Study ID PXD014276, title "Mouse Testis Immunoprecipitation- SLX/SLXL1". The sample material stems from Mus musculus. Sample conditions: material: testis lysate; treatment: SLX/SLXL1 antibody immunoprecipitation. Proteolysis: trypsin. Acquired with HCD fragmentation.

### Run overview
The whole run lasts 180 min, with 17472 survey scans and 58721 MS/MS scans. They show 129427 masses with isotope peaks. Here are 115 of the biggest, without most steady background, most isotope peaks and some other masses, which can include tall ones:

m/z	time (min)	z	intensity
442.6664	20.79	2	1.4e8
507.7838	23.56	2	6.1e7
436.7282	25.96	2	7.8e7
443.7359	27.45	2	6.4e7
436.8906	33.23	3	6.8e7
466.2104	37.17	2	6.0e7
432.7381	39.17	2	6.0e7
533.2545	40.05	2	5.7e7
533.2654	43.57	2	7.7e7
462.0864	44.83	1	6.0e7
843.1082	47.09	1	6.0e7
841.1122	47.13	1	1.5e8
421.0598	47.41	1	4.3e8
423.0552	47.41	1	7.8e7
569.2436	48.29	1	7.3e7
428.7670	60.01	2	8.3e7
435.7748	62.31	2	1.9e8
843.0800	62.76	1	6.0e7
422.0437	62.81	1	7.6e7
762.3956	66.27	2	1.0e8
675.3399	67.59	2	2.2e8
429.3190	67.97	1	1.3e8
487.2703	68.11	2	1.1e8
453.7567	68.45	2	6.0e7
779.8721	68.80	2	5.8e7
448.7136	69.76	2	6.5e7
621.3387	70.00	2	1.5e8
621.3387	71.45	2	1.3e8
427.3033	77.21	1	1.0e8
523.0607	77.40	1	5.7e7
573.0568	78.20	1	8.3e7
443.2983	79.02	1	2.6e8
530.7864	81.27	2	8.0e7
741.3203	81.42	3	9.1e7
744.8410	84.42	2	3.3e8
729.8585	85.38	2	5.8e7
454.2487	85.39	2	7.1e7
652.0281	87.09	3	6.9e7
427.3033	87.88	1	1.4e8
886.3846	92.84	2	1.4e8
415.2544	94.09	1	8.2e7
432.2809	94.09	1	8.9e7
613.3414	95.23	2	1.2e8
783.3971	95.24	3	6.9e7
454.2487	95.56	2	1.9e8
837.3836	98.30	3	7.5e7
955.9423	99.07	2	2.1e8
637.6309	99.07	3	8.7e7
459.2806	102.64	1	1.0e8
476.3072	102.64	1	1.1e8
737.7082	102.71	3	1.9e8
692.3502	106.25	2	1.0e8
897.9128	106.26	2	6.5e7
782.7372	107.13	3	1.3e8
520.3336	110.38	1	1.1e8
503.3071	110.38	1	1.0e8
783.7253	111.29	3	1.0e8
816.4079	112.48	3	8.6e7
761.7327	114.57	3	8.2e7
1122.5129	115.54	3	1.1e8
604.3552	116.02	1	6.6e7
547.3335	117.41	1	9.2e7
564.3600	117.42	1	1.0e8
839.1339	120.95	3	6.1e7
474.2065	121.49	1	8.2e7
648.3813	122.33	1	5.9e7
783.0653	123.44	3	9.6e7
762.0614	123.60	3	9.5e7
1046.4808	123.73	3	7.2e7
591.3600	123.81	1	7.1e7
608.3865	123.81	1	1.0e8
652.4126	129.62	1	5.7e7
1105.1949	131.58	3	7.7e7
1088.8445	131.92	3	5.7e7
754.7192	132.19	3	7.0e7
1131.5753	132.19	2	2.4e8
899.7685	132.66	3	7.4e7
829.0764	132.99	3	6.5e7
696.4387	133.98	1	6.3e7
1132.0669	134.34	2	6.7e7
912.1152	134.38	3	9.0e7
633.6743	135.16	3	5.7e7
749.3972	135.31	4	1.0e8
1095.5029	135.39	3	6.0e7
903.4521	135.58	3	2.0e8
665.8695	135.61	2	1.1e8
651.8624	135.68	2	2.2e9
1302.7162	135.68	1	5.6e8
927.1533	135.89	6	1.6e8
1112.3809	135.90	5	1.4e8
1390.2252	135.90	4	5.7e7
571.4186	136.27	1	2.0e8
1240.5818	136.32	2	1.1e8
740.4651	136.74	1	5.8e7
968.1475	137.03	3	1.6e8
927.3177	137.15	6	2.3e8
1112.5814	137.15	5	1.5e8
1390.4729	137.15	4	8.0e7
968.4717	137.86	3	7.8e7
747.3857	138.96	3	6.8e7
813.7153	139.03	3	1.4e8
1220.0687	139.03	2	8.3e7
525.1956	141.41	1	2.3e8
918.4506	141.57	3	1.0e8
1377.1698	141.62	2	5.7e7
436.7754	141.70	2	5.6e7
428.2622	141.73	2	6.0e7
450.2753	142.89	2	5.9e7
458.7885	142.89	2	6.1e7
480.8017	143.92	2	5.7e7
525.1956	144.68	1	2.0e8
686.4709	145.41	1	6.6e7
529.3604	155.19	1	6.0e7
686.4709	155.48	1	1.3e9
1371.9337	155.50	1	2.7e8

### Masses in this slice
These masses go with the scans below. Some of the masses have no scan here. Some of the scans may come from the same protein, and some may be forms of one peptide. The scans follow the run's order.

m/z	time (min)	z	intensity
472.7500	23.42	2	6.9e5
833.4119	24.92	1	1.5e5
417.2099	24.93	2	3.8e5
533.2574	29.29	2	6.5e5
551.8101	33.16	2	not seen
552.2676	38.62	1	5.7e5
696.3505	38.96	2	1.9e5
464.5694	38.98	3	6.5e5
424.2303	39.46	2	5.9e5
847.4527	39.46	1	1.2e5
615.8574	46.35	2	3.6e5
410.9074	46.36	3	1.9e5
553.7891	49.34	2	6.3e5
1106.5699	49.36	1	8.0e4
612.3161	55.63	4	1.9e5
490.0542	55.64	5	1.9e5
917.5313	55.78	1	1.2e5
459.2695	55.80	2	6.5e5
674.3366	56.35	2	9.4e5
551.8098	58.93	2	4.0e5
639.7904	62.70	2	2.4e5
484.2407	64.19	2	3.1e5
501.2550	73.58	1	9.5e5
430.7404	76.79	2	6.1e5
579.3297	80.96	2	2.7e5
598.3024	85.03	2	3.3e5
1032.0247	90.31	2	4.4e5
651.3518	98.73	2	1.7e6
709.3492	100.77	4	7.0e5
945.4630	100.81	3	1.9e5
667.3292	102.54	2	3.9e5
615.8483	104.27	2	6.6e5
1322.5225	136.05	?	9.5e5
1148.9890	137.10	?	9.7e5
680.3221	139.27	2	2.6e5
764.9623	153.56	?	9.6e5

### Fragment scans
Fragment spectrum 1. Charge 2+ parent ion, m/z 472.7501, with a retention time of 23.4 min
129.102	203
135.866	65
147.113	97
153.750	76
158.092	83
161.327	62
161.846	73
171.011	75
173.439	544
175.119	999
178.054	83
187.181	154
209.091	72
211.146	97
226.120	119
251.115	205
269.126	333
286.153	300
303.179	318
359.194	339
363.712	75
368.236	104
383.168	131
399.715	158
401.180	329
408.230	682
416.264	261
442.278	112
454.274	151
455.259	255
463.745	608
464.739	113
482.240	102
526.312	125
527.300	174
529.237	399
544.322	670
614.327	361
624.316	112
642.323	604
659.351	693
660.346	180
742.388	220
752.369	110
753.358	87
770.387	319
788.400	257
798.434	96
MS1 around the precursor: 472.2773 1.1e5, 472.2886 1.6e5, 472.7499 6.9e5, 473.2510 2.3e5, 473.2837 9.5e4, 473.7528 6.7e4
Fragment assignments:
mz,ion
175.119,y1
659.351,y5
408.230,y6^2+
544.322,y4
463.745,precursor-H2O^2+
642.323,b5
529.237,b4
614.327,a5
269.126,b2-NH3
401.180,b3
770.387,b6
303.179,y2
286.153,b2
416.264,y3
742.388,a6
527.300,y4-NH3
399.715,y6-NH3^2+
383.168,b3-H2O
526.312,y4-H2O
624.316,b5-H2O
752.369,b6-H2O
798.434,y6-NH3
753.358,b6-NH3
158.092,y1-NH3
Likeliest peptide: ERDQLQR
Estimated probability: 0.99
Alternative assignments: none close
From: Kinesin-like protein KIF27 (Kif27, Q7M6Z4)

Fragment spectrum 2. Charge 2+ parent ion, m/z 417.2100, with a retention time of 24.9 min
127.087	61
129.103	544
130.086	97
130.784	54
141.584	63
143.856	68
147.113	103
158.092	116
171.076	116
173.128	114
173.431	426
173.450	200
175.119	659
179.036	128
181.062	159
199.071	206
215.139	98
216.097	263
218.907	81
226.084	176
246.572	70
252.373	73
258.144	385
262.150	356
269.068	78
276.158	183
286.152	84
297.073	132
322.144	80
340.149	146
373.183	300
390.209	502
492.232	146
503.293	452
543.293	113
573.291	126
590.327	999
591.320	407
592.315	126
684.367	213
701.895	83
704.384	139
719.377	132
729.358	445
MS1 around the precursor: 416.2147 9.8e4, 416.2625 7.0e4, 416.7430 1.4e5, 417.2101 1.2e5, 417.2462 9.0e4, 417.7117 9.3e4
Fragment assignments:
mz,ion
590.327,y5
175.119,y1
390.209,y3
503.293,y4
262.150,y2
373.183,y3-NH3
216.097,a2
226.084,b2-H2O
158.092,y1-NH3
Likeliest peptide: NESIQSR
Estimated probability: 0.99
Alternative assignments: none close
From: Kinesin-like protein KIF27 (Kif27, Q7M6Z4)

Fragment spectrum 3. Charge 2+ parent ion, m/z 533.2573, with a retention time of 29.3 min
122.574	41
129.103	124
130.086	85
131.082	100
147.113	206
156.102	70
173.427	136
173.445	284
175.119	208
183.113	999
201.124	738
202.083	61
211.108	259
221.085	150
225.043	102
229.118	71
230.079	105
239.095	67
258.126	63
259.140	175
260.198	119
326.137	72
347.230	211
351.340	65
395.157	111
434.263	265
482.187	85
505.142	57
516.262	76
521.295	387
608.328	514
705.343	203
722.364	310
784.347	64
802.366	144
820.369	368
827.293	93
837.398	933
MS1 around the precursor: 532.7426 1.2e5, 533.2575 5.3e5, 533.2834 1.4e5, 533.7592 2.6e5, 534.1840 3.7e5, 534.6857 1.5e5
Fragment assignments:
mz,ion
837.398,y8
201.124,a2
608.328,y6
521.295,y5
820.369,y8-NH3
722.364,y7
434.263,y4
211.108,b2-H2O
347.230,y3
147.113,y1
705.343,y7-NH3
129.103,y1-H2O
260.198,y2
230.079,int. DN
130.086,y1-NH3
326.137,b3-H2O
229.118,b2
202.083,int. NS
Likeliest peptide: EVDNSSSSLK
Estimated probability: 0.99
Alternative assignments: none close
From: Kinesin-like protein KIF27 (Kif27, Q7M6Z4)

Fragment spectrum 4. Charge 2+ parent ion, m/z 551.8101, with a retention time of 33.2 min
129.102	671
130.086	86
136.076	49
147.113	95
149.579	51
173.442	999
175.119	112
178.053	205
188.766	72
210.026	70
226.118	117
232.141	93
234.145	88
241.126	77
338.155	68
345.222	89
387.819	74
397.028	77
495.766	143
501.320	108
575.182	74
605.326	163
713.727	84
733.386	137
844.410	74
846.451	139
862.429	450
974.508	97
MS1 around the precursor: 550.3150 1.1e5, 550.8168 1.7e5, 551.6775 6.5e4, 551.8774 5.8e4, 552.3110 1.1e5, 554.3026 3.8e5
Fragment assignments:
mz,ion
129.102,y1-H2O
846.451,y7
733.386,y6
974.508,y8
147.113,y1
234.145,y2
130.086,y1-NH3
Likeliest peptide: KQLQELESK
Estimated probability: 0.90
Alternative assignments: none close
From: Kinesin-like protein KIF27 (Kif27, Q7M6Z4)

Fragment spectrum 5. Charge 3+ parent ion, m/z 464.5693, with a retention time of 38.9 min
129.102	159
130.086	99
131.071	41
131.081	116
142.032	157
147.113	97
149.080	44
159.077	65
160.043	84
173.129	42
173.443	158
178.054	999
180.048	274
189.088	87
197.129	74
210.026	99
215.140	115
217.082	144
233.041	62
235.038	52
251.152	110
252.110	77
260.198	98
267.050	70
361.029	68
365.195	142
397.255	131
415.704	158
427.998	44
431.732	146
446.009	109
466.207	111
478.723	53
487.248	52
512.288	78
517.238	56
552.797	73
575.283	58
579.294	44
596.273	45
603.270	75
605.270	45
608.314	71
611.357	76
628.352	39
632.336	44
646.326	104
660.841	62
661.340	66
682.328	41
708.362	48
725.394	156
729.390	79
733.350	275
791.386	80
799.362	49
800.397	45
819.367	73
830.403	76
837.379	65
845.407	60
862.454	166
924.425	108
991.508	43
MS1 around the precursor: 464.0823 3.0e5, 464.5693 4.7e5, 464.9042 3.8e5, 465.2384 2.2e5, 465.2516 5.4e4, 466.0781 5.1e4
Fragment assignments:
mz,ion
862.454,y7
129.102,y1-H2O
725.394,y6
431.732,y7^2+
397.255,y3
131.081,a2
466.207,int. HNVD
130.086,y1-NH3
260.198,y2
147.113,y1
512.288,y4
611.357,y5
552.797,y9^2+
608.314,y10-H2O^2+
661.340,y11^2+ 13C
159.077,b2
660.841,y11^2+
487.248,y8-H2O^2+
708.362,y6-NH3
991.508,y8
Likeliest peptide: ASELEHNVDHLK
Estimated probability: 0.99
Alternative assignments: none close
From: Kinesin-like protein KIF27 (Kif27, Q7M6Z4)

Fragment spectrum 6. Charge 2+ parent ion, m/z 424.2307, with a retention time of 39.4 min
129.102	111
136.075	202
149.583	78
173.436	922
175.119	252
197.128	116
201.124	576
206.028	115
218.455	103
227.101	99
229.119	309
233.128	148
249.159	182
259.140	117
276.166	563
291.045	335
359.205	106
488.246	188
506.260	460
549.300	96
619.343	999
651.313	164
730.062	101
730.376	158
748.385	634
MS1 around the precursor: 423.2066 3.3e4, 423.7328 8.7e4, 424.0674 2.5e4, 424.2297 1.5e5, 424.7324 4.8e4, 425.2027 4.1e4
Fragment assignments:
mz,ion
619.343,y5
748.385,y6
201.124,a2
276.166,y2
506.260,y4
229.119,b2
175.119,y1
488.246,y4-H2O
730.376,y6-H2O
259.140,y2-NH3
Likeliest peptide: VELTETR
Estimated probability: 0.99
Alternative assignments: none close
From: Kinesin-like protein KIF27 (Kif27, Q7M6Z4)

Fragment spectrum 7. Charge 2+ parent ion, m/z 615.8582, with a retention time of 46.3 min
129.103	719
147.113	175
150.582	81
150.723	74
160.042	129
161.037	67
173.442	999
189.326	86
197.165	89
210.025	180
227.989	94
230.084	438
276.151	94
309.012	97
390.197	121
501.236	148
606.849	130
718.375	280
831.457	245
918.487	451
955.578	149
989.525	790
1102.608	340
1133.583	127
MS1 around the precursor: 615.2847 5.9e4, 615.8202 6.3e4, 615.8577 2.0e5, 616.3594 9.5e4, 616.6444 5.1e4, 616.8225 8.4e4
Fragment assignments:
mz,ion
989.525,y9
129.103,y1-H2O
918.487,y8
1102.608,y10
718.375,y6
831.457,y7
147.113,y1
606.849,precursor-H2O^2+
390.197,y3
Likeliest peptide: KLASLSIQNEK
Estimated probability: 0.99
Alternative assignments: none close
From: Kinesin-like protein KIF27 (Kif27, Q7M6Z4)

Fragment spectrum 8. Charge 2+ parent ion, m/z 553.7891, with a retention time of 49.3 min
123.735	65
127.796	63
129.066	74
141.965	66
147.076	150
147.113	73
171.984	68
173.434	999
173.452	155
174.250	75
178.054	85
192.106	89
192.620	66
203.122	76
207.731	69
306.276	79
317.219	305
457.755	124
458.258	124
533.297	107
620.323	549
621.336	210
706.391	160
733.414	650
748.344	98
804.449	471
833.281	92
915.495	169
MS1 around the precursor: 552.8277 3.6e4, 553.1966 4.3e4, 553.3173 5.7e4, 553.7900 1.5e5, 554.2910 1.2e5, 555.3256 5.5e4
Fragment assignments:
mz,ion
733.414,y7
620.323,y6
804.449,y8
317.219,y3
915.495,y9-NH3
147.076,a2
458.258,y9-H2O^2+ 13C
457.755,y9-H2O^2+
533.297,y5
147.113,y1
Likeliest peptide: SSQALSTDGLK
Estimated probability: 0.99
Alternative assignments: none close
From: Kinesin-like protein KIF27 (Kif27, Q7M6Z4)

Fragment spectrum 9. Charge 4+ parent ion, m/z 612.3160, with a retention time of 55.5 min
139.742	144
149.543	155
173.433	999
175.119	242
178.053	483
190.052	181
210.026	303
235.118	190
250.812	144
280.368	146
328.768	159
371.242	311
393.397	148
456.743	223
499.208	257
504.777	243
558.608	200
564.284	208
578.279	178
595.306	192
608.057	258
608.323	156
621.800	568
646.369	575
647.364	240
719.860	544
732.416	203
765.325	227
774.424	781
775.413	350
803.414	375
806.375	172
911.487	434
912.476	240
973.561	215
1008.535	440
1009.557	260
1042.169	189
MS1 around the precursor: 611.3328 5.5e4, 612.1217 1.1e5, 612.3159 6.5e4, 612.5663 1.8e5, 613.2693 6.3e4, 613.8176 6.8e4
Fragment assignments:
mz,ion
774.424,y6
646.369,y5
621.800,b11^2+
719.860,b13^2+
1008.535,y8
911.487,y7
803.414,b7
775.413,a7
371.242,y3
608.057,precursor-NH3^4+
504.777,y8^2+
175.119,y1
235.118,int. PH
578.279,b10^2+
Likeliest peptide: TEARPFTHSQSPVPHQFQPVR
Estimated probability: 0.90
Alternative assignments: none close
From: Kinesin-like protein KIF27 (Kif27, Q7M6Z4)

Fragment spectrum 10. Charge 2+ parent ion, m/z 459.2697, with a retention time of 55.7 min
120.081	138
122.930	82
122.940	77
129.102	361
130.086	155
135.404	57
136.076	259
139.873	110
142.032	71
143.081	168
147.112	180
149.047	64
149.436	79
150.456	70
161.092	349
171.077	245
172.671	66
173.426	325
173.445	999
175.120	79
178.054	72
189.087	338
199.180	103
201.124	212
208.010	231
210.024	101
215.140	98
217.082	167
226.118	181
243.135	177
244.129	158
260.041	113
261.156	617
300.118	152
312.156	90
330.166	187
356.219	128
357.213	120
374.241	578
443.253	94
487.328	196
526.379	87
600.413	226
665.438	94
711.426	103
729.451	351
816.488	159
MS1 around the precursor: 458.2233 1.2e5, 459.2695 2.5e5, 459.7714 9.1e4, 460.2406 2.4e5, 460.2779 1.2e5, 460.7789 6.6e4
Fragment assignments:
mz,ion
261.156,y2
374.241,y3
129.102,y1-H2O
729.451,y6
161.092,a2
189.087,b2
171.077,b2-H2O
600.413,y5
487.328,y4
330.166,int. SEL
147.112,y1
243.135,int. EL
217.082,int. SE
816.488,y7
244.129,y2-NH3
130.086,y1-NH3
300.118,b3-H2O
356.219,y6-H2O^2+
357.213,y3-NH3
711.426,y6-H2O
215.140,int. EL-CO
443.253,int. SELI
312.156,int. SEL-H2O
Likeliest peptide: TSELILNK
Estimated probability: 0.99
Alternative assignments: none close
From: Kinesin-like protein KIF27 (Kif27, Q7M6Z4)

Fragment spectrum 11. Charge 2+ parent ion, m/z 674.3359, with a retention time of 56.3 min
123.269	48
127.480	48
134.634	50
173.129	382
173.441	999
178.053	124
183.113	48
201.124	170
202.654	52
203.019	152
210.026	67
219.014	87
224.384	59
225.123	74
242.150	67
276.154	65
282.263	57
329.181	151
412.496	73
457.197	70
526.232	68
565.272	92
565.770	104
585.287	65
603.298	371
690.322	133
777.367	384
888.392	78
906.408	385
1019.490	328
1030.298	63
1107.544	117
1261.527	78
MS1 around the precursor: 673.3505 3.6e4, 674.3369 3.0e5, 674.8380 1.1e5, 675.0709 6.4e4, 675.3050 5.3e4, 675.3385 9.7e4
Fragment assignments:
mz,ion
906.408,y8
777.367,y7
173.129,a2
603.298,y5
1019.490,y9
201.124,b2
329.181,b3
690.322,y6
565.770,y10-NH3^2+
565.272,y10-H2O^2+
888.392,y8-H2O
242.150,int. LQ
585.287,y5-H2O
276.154,y2
183.113,b2-H2O
Likeliest peptide: SLQLESSPTEEK
Estimated probability: 0.99
Alternative assignments: none close
From: Kinesin-like protein KIF27 (Kif27, Q7M6Z4)

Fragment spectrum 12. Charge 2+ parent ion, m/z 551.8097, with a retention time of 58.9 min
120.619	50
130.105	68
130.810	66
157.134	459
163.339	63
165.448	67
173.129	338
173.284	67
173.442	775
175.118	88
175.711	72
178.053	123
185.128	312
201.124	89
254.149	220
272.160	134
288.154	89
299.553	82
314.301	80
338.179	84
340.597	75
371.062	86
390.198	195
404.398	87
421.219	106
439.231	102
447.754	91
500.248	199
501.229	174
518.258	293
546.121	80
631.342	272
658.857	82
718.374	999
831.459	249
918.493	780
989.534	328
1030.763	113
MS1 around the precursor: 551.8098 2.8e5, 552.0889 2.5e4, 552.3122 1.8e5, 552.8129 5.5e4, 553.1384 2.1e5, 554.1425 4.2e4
Relative to scan 7, the neutral mass is about 128.10 Da lighter. Shared peaks include scan 7's y3, y6, y7, y8 and y9.
Fragment assignments:
mz,ion
718.374,y6
918.493,y8
157.134,a2
173.129,int. SL-CO
989.534,y9
185.128,b2
518.258,y4
631.342,y5
831.459,y7
254.149,b3-H2O
500.248,y4-H2O
390.198,y3
501.229,y4-NH3
272.160,b3
201.124,int. SL
288.154,int. SLS
Likeliest peptide: LASLSIQNEK
Estimated probability: 0.99
Alternative assignments: none close
From: Kinesin-like protein KIF27 (Kif27, Q7M6Z4)

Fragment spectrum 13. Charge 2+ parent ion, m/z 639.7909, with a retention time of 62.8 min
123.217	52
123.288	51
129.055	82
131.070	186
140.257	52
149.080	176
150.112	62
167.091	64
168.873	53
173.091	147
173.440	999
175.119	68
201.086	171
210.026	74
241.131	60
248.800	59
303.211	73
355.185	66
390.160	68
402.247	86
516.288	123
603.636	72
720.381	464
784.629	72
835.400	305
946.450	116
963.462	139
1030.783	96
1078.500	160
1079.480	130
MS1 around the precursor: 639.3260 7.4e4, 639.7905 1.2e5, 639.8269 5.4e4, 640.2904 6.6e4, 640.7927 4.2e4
Fragment assignments:
mz,ion
720.381,y6
835.400,y7
201.086,b2
1078.500,y9
173.091,a2
963.462,y8
516.288,y4
946.450,y8-NH3
402.247,y3
175.119,y1
Likeliest peptide: AEDQDGFNLNR
Estimated probability: 0.99
Alternative assignments: none close
From: Kinesin-like protein KIF27 (Kif27, Q7M6Z4)

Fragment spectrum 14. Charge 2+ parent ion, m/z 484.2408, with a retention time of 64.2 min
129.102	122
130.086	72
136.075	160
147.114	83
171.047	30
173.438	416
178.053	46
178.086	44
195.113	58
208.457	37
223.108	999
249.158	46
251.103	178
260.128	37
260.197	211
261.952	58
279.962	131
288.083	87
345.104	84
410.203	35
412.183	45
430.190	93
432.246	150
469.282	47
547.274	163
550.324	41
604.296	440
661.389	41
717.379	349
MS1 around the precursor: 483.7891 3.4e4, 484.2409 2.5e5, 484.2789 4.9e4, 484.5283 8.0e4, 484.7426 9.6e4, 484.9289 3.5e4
Fragment assignments:
mz,ion
223.108,a2
604.296,y6
717.379,y7
260.197,y2
251.103,b2
547.274,y5
136.075,Imm-Y
432.246,y4
129.102,y1-H2O
288.083,int. N[+0.9840]GD
345.104,int. GN[+0.9840]GD
147.114,y1
130.086,y1-NH3
Likeliest peptide: SYLGN[+0.9840]GDLK
Estimated probability: 0.99
Alternative assignments: none close
From: Kinesin-like protein KIF27 (Kif27, Q7M6Z4)

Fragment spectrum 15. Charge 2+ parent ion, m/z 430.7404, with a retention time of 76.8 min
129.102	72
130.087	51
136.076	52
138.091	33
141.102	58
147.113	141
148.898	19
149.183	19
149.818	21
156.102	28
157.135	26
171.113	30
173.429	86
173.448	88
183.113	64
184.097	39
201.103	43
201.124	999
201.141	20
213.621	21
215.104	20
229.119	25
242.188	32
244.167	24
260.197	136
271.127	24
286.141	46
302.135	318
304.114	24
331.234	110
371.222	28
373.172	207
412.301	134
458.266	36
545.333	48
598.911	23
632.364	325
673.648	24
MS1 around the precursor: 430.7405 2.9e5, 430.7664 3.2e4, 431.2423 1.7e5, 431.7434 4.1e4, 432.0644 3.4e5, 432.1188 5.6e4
Fragment assignments:
mz,ion
201.124,a2
632.364,y6
302.135,int. SDV
373.172,int. SDVA
147.113,y1
260.197,y2
331.234,y3
129.102,y1-H2O
130.087,y1-NH3
545.333,y5
286.141,int. DVA
242.188,y2-H2O
171.113,int. VA
229.119,b2
215.104,int. DV
Likeliest peptide: DLSDVALK
Estimated probability: 0.99
Alternative assignments: none close
From: Kinesin-like protein KIF27 (Kif27, Q7M6Z4)

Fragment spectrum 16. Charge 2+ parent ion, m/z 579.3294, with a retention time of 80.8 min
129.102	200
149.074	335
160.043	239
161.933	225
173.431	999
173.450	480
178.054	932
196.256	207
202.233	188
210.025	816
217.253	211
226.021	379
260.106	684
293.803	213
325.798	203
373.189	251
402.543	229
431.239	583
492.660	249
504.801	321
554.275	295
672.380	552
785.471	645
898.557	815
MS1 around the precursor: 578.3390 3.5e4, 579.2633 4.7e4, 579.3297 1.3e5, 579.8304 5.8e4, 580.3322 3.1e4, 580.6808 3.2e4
Fragment assignments:
mz,ion
898.557,y7
260.106,b2
785.471,y6
431.239,y3
672.380,y5
373.189,b3
129.102,y1-H2O
Likeliest peptide: MQLLLQHFK
Estimated probability: 0.99
Alternative assignments: none close
From: Kinesin-like protein KIF27 (Kif27, Q7M6Z4)

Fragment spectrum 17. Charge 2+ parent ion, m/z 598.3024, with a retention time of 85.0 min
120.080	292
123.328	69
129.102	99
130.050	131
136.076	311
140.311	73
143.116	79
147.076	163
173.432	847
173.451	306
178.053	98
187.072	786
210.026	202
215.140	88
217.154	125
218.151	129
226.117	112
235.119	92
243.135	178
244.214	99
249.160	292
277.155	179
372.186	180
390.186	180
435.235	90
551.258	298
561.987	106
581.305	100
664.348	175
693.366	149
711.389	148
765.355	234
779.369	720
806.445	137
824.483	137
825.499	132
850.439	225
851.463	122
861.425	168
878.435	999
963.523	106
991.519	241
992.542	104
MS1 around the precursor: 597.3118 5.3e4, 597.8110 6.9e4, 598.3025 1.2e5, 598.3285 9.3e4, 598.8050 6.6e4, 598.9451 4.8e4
Fragment assignments: no assignments
Likeliest peptide: unidentified

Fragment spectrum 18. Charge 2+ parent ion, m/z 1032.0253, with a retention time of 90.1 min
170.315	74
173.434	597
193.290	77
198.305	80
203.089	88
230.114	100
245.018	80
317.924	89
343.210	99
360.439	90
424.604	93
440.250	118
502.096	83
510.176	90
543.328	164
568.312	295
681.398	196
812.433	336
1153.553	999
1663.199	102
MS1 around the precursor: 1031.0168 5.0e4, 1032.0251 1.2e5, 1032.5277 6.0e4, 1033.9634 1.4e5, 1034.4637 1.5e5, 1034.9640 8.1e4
Fragment assignments:
mz,ion
1153.553,y11
812.433,y8
568.312,int. PLTQQ
681.398,int. PLTQQI
543.328,y5
440.250,b4
230.114,b2
343.210,y3
Likeliest peptide: TQPLTQQIPEDGPDSLPAR
Estimated probability: 0.90
Alternative assignments: none close
From: Kinesin-like protein KIF27 (Kif27, Q7M6Z4)

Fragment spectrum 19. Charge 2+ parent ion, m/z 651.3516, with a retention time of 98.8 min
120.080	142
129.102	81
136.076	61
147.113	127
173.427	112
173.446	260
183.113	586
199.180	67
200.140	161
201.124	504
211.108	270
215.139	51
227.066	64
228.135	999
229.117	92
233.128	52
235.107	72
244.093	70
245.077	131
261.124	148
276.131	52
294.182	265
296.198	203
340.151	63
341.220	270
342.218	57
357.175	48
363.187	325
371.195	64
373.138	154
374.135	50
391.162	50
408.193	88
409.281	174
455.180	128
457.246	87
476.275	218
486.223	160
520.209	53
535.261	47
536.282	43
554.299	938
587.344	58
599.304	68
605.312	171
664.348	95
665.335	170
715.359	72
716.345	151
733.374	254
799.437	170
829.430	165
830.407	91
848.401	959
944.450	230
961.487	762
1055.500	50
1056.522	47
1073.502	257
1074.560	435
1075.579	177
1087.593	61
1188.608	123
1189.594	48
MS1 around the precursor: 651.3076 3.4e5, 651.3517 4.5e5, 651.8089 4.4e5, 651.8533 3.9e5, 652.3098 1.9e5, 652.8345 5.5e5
Fragment assignments:
mz,ion
228.135,b2
848.401,y7
961.487,y8
183.113,int. LS-H2O
201.124,int. LS
1074.560,y9
363.187,y3
341.220,b3
211.108,b2-NH3
733.374,y6
944.450,y8-NH3
476.275,y4
605.312,y5
200.140,a2
486.223,int. LDQE
373.138,int. DQE
716.345,y6-NH3
147.113,y1
1188.608,y10
129.102,y1-H2O
715.359,y6-H2O
244.093,int. DQ
371.195,int. QEL
357.175,int. LDQ
Likeliest peptide: LNLLDQELSEK
Estimated probability: 0.99
Alternative assignments: none close
From: Kinesin-like protein KIF27 (Kif27, Q7M6Z4)
Probably co-isolated: EVEDFQPYFK/2 at m/z 651.31, with b2 229.117, y2 294.182, y3 457.246, y4 554.299, y6 829.430, y8 1073.502

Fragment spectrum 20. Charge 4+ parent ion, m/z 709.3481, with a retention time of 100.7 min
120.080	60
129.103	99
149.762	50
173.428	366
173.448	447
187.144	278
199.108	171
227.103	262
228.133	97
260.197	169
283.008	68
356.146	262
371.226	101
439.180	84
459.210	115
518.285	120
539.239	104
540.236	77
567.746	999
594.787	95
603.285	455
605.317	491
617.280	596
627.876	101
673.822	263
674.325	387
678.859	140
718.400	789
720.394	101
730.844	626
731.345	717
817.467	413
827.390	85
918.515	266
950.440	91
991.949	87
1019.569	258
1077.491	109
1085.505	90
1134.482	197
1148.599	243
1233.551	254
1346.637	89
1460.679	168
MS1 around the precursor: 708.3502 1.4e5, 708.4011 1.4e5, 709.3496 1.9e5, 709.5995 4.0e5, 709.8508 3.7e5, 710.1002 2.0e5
Fragment assignments:
mz,ion
567.746,b11^2+
718.400,y6
731.345,b14^2+ 13C
730.844,b14^2+
617.280,b12^2+
605.317,y5
817.467,y7
674.325,b13^2+ 13C
187.144,a2
918.515,y8
673.822,b13^2+
227.103,int. PE
356.146,int. PEE
1019.569,y9
1233.551,b12
1148.599,y10
1134.482,b11
199.108,int. PE-CO
260.197,y2
1460.679,b14
518.285,y4
459.210,int. LSEE
539.239,b10^2+
371.226,y3-H2O
129.103,y1-H2O
228.133,int. LN
1346.637,b13
Likeliest peptide: TLTEHHDAGDGVLNPEETTVLSEELK
Estimated probability: 0.99
Alternative assignments: none close
From: Kinesin-like protein KIF27 (Kif27, Q7M6Z4)

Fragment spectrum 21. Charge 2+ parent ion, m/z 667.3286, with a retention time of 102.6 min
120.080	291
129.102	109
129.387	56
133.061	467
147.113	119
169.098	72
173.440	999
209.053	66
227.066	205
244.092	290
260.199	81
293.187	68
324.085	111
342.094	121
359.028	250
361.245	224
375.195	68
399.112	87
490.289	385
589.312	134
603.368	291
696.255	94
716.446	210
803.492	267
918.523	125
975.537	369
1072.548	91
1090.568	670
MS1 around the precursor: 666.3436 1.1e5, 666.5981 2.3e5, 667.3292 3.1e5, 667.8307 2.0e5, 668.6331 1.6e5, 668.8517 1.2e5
Fragment assignments:
mz,ion
1090.568,y10
490.289,y4
975.537,y9
603.368,y5
244.092,b2
803.492,y7
361.245,y3
716.446,y6
227.066,b2-NH3
918.523,y8
342.094,b3-NH3
147.113,y1
129.102,y1-H2O
1072.548,y10-H2O
399.112,b4-NH3
260.199,y2
Likeliest peptide: DQDGDSIIETLK
Estimated probability: 0.99
Alternative assignments: none close
From: Kinesin-like protein KIF27 (Kif27, Q7M6Z4)

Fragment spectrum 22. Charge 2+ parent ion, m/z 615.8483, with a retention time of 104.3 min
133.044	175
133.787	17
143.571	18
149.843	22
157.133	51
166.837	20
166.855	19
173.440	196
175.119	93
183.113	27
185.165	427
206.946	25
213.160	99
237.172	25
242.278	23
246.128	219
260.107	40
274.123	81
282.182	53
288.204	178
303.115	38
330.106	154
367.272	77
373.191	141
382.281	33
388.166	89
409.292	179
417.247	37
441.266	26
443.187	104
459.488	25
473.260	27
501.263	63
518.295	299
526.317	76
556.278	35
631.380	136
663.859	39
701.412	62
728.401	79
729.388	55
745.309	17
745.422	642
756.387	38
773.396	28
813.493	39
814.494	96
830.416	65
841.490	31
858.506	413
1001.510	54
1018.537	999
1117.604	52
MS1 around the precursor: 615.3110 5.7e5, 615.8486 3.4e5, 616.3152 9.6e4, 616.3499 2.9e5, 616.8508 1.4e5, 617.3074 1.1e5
Fragment assignments:
mz,ion
1018.537,y8
745.422,y6
185.165,a2
858.506,y7
518.295,y4
246.128,int. C[+57.0215]L-CO
288.204,y2
133.044,Imm-C(cam)
373.191,b3
631.380,y5
213.160,b2
175.119,y1
388.166,int. C[+57.0215]LN
274.123,int. C[+57.0215]L
728.401,y6-NH3
501.263,y4-NH3
1001.510,y8-NH3
1117.604,y9
260.107,int. VC[+57.0215]
417.247,y3
Likeliest peptide: LVC[+57.0215]LNITEIR
Estimated probability: 0.99
Alternative assignments: none close
From: Kinesin-like protein KIF27 (Kif27, Q7M6Z4)

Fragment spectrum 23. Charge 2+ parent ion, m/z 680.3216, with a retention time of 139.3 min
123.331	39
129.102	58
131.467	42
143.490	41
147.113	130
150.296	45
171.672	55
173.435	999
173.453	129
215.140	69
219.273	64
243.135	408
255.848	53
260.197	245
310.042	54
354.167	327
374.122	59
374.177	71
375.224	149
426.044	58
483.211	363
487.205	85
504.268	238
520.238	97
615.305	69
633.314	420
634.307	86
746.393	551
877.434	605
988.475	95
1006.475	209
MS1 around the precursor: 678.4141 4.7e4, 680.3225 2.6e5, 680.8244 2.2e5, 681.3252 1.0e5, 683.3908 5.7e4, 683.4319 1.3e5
Fragment assignments:
mz,ion
877.434,y7
746.393,y6
633.314,y5
243.135,int. EL
483.211,b4
354.167,b3
260.197,y2
504.268,y4
1006.475,y8
375.224,y3
147.113,y1
988.475,y8-H2O
487.205,int. LEED
374.177,int. LEM
215.140,int. EL-CO
615.305,y5-H2O
374.122,int. EED
129.102,y1-H2O
Likeliest peptide: [-17.0265]-QELEMLEEDLK
Estimated probability: 0.99
Alternative assignments: none close
From: Kinesin-like protein KIF27 (Kif27, Q7M6Z4)

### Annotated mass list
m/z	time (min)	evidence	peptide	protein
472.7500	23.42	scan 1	ERDQLQR	Kif27
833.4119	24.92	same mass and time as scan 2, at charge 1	NESIQSR	Kif27
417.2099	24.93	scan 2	NESIQSR	Kif27
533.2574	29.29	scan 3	EVDNSSSSLK	Kif27
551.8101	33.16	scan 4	KQLQELESK	Kif27
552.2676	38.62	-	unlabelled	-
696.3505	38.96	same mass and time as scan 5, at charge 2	ASELEHNVDHLK	Kif27
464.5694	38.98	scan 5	ASELEHNVDHLK	Kif27
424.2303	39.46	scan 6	VELTETR	Kif27
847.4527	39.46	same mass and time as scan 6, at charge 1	VELTETR	Kif27
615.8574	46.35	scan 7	KLASLSIQNEK	Kif27
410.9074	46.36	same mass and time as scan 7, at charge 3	KLASLSIQNEK	Kif27
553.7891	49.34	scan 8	SSQALSTDGLK	Kif27
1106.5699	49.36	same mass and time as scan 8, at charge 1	SSQALSTDGLK	Kif27
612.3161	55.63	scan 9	TEARPFTHSQSPVPHQFQPVR	Kif27
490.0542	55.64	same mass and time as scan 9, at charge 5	TEARPFTHSQSPVPHQFQPVR	Kif27
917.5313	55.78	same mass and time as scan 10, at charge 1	TSELILNK	Kif27
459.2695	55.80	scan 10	TSELILNK	Kif27
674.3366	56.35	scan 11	SLQLESSPTEEK	Kif27
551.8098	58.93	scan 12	LASLSIQNEK	Kif27
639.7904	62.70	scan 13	AEDQDGFNLNR	Kif27
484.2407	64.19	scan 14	SYLGN[+0.9840]GDLK	Kif27
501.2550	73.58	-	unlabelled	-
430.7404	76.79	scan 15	DLSDVALK	Kif27
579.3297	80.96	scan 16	MQLLLQHFK	Kif27
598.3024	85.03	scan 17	unlabelled	-
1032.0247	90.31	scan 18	TQPLTQQIPEDGPDSLPAR	Kif27
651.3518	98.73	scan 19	LNLLDQELSEK	Kif27
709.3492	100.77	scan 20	TLTEHHDAGDGVLNPEETTVLSEELK	Kif27
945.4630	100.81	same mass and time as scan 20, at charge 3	TLTEHHDAGDGVLNPEETTVLSEELK	Kif27
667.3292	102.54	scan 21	DQDGDSIIETLK	Kif27
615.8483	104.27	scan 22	LVC[+57.0215]LNITEIR	Kif27
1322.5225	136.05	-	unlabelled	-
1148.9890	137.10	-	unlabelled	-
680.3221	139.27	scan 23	[-17.0265]-QELEMLEEDLK	Kif27
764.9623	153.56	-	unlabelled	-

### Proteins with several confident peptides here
- Scans 1, 2, 3, 4, 5, 6, 7, 8, 9, 10, 11, 12, 13, 14, 15, 16, 18, 19, 20, 21, 22 and 23: 22 peptides of Kinesin-like protein KIF27 (Kif27, Q7M6Z4). These scans cover residues 689-697, 714-721, 773-796, 826-836, 838-849, 897-907, 940-950, 976-986, 991-1013, 1026-1032, 1073-1079, 1101-1110, 1177-1197, 1237-1262, 1278-1306 and 1323-1343 of its 1394 residues.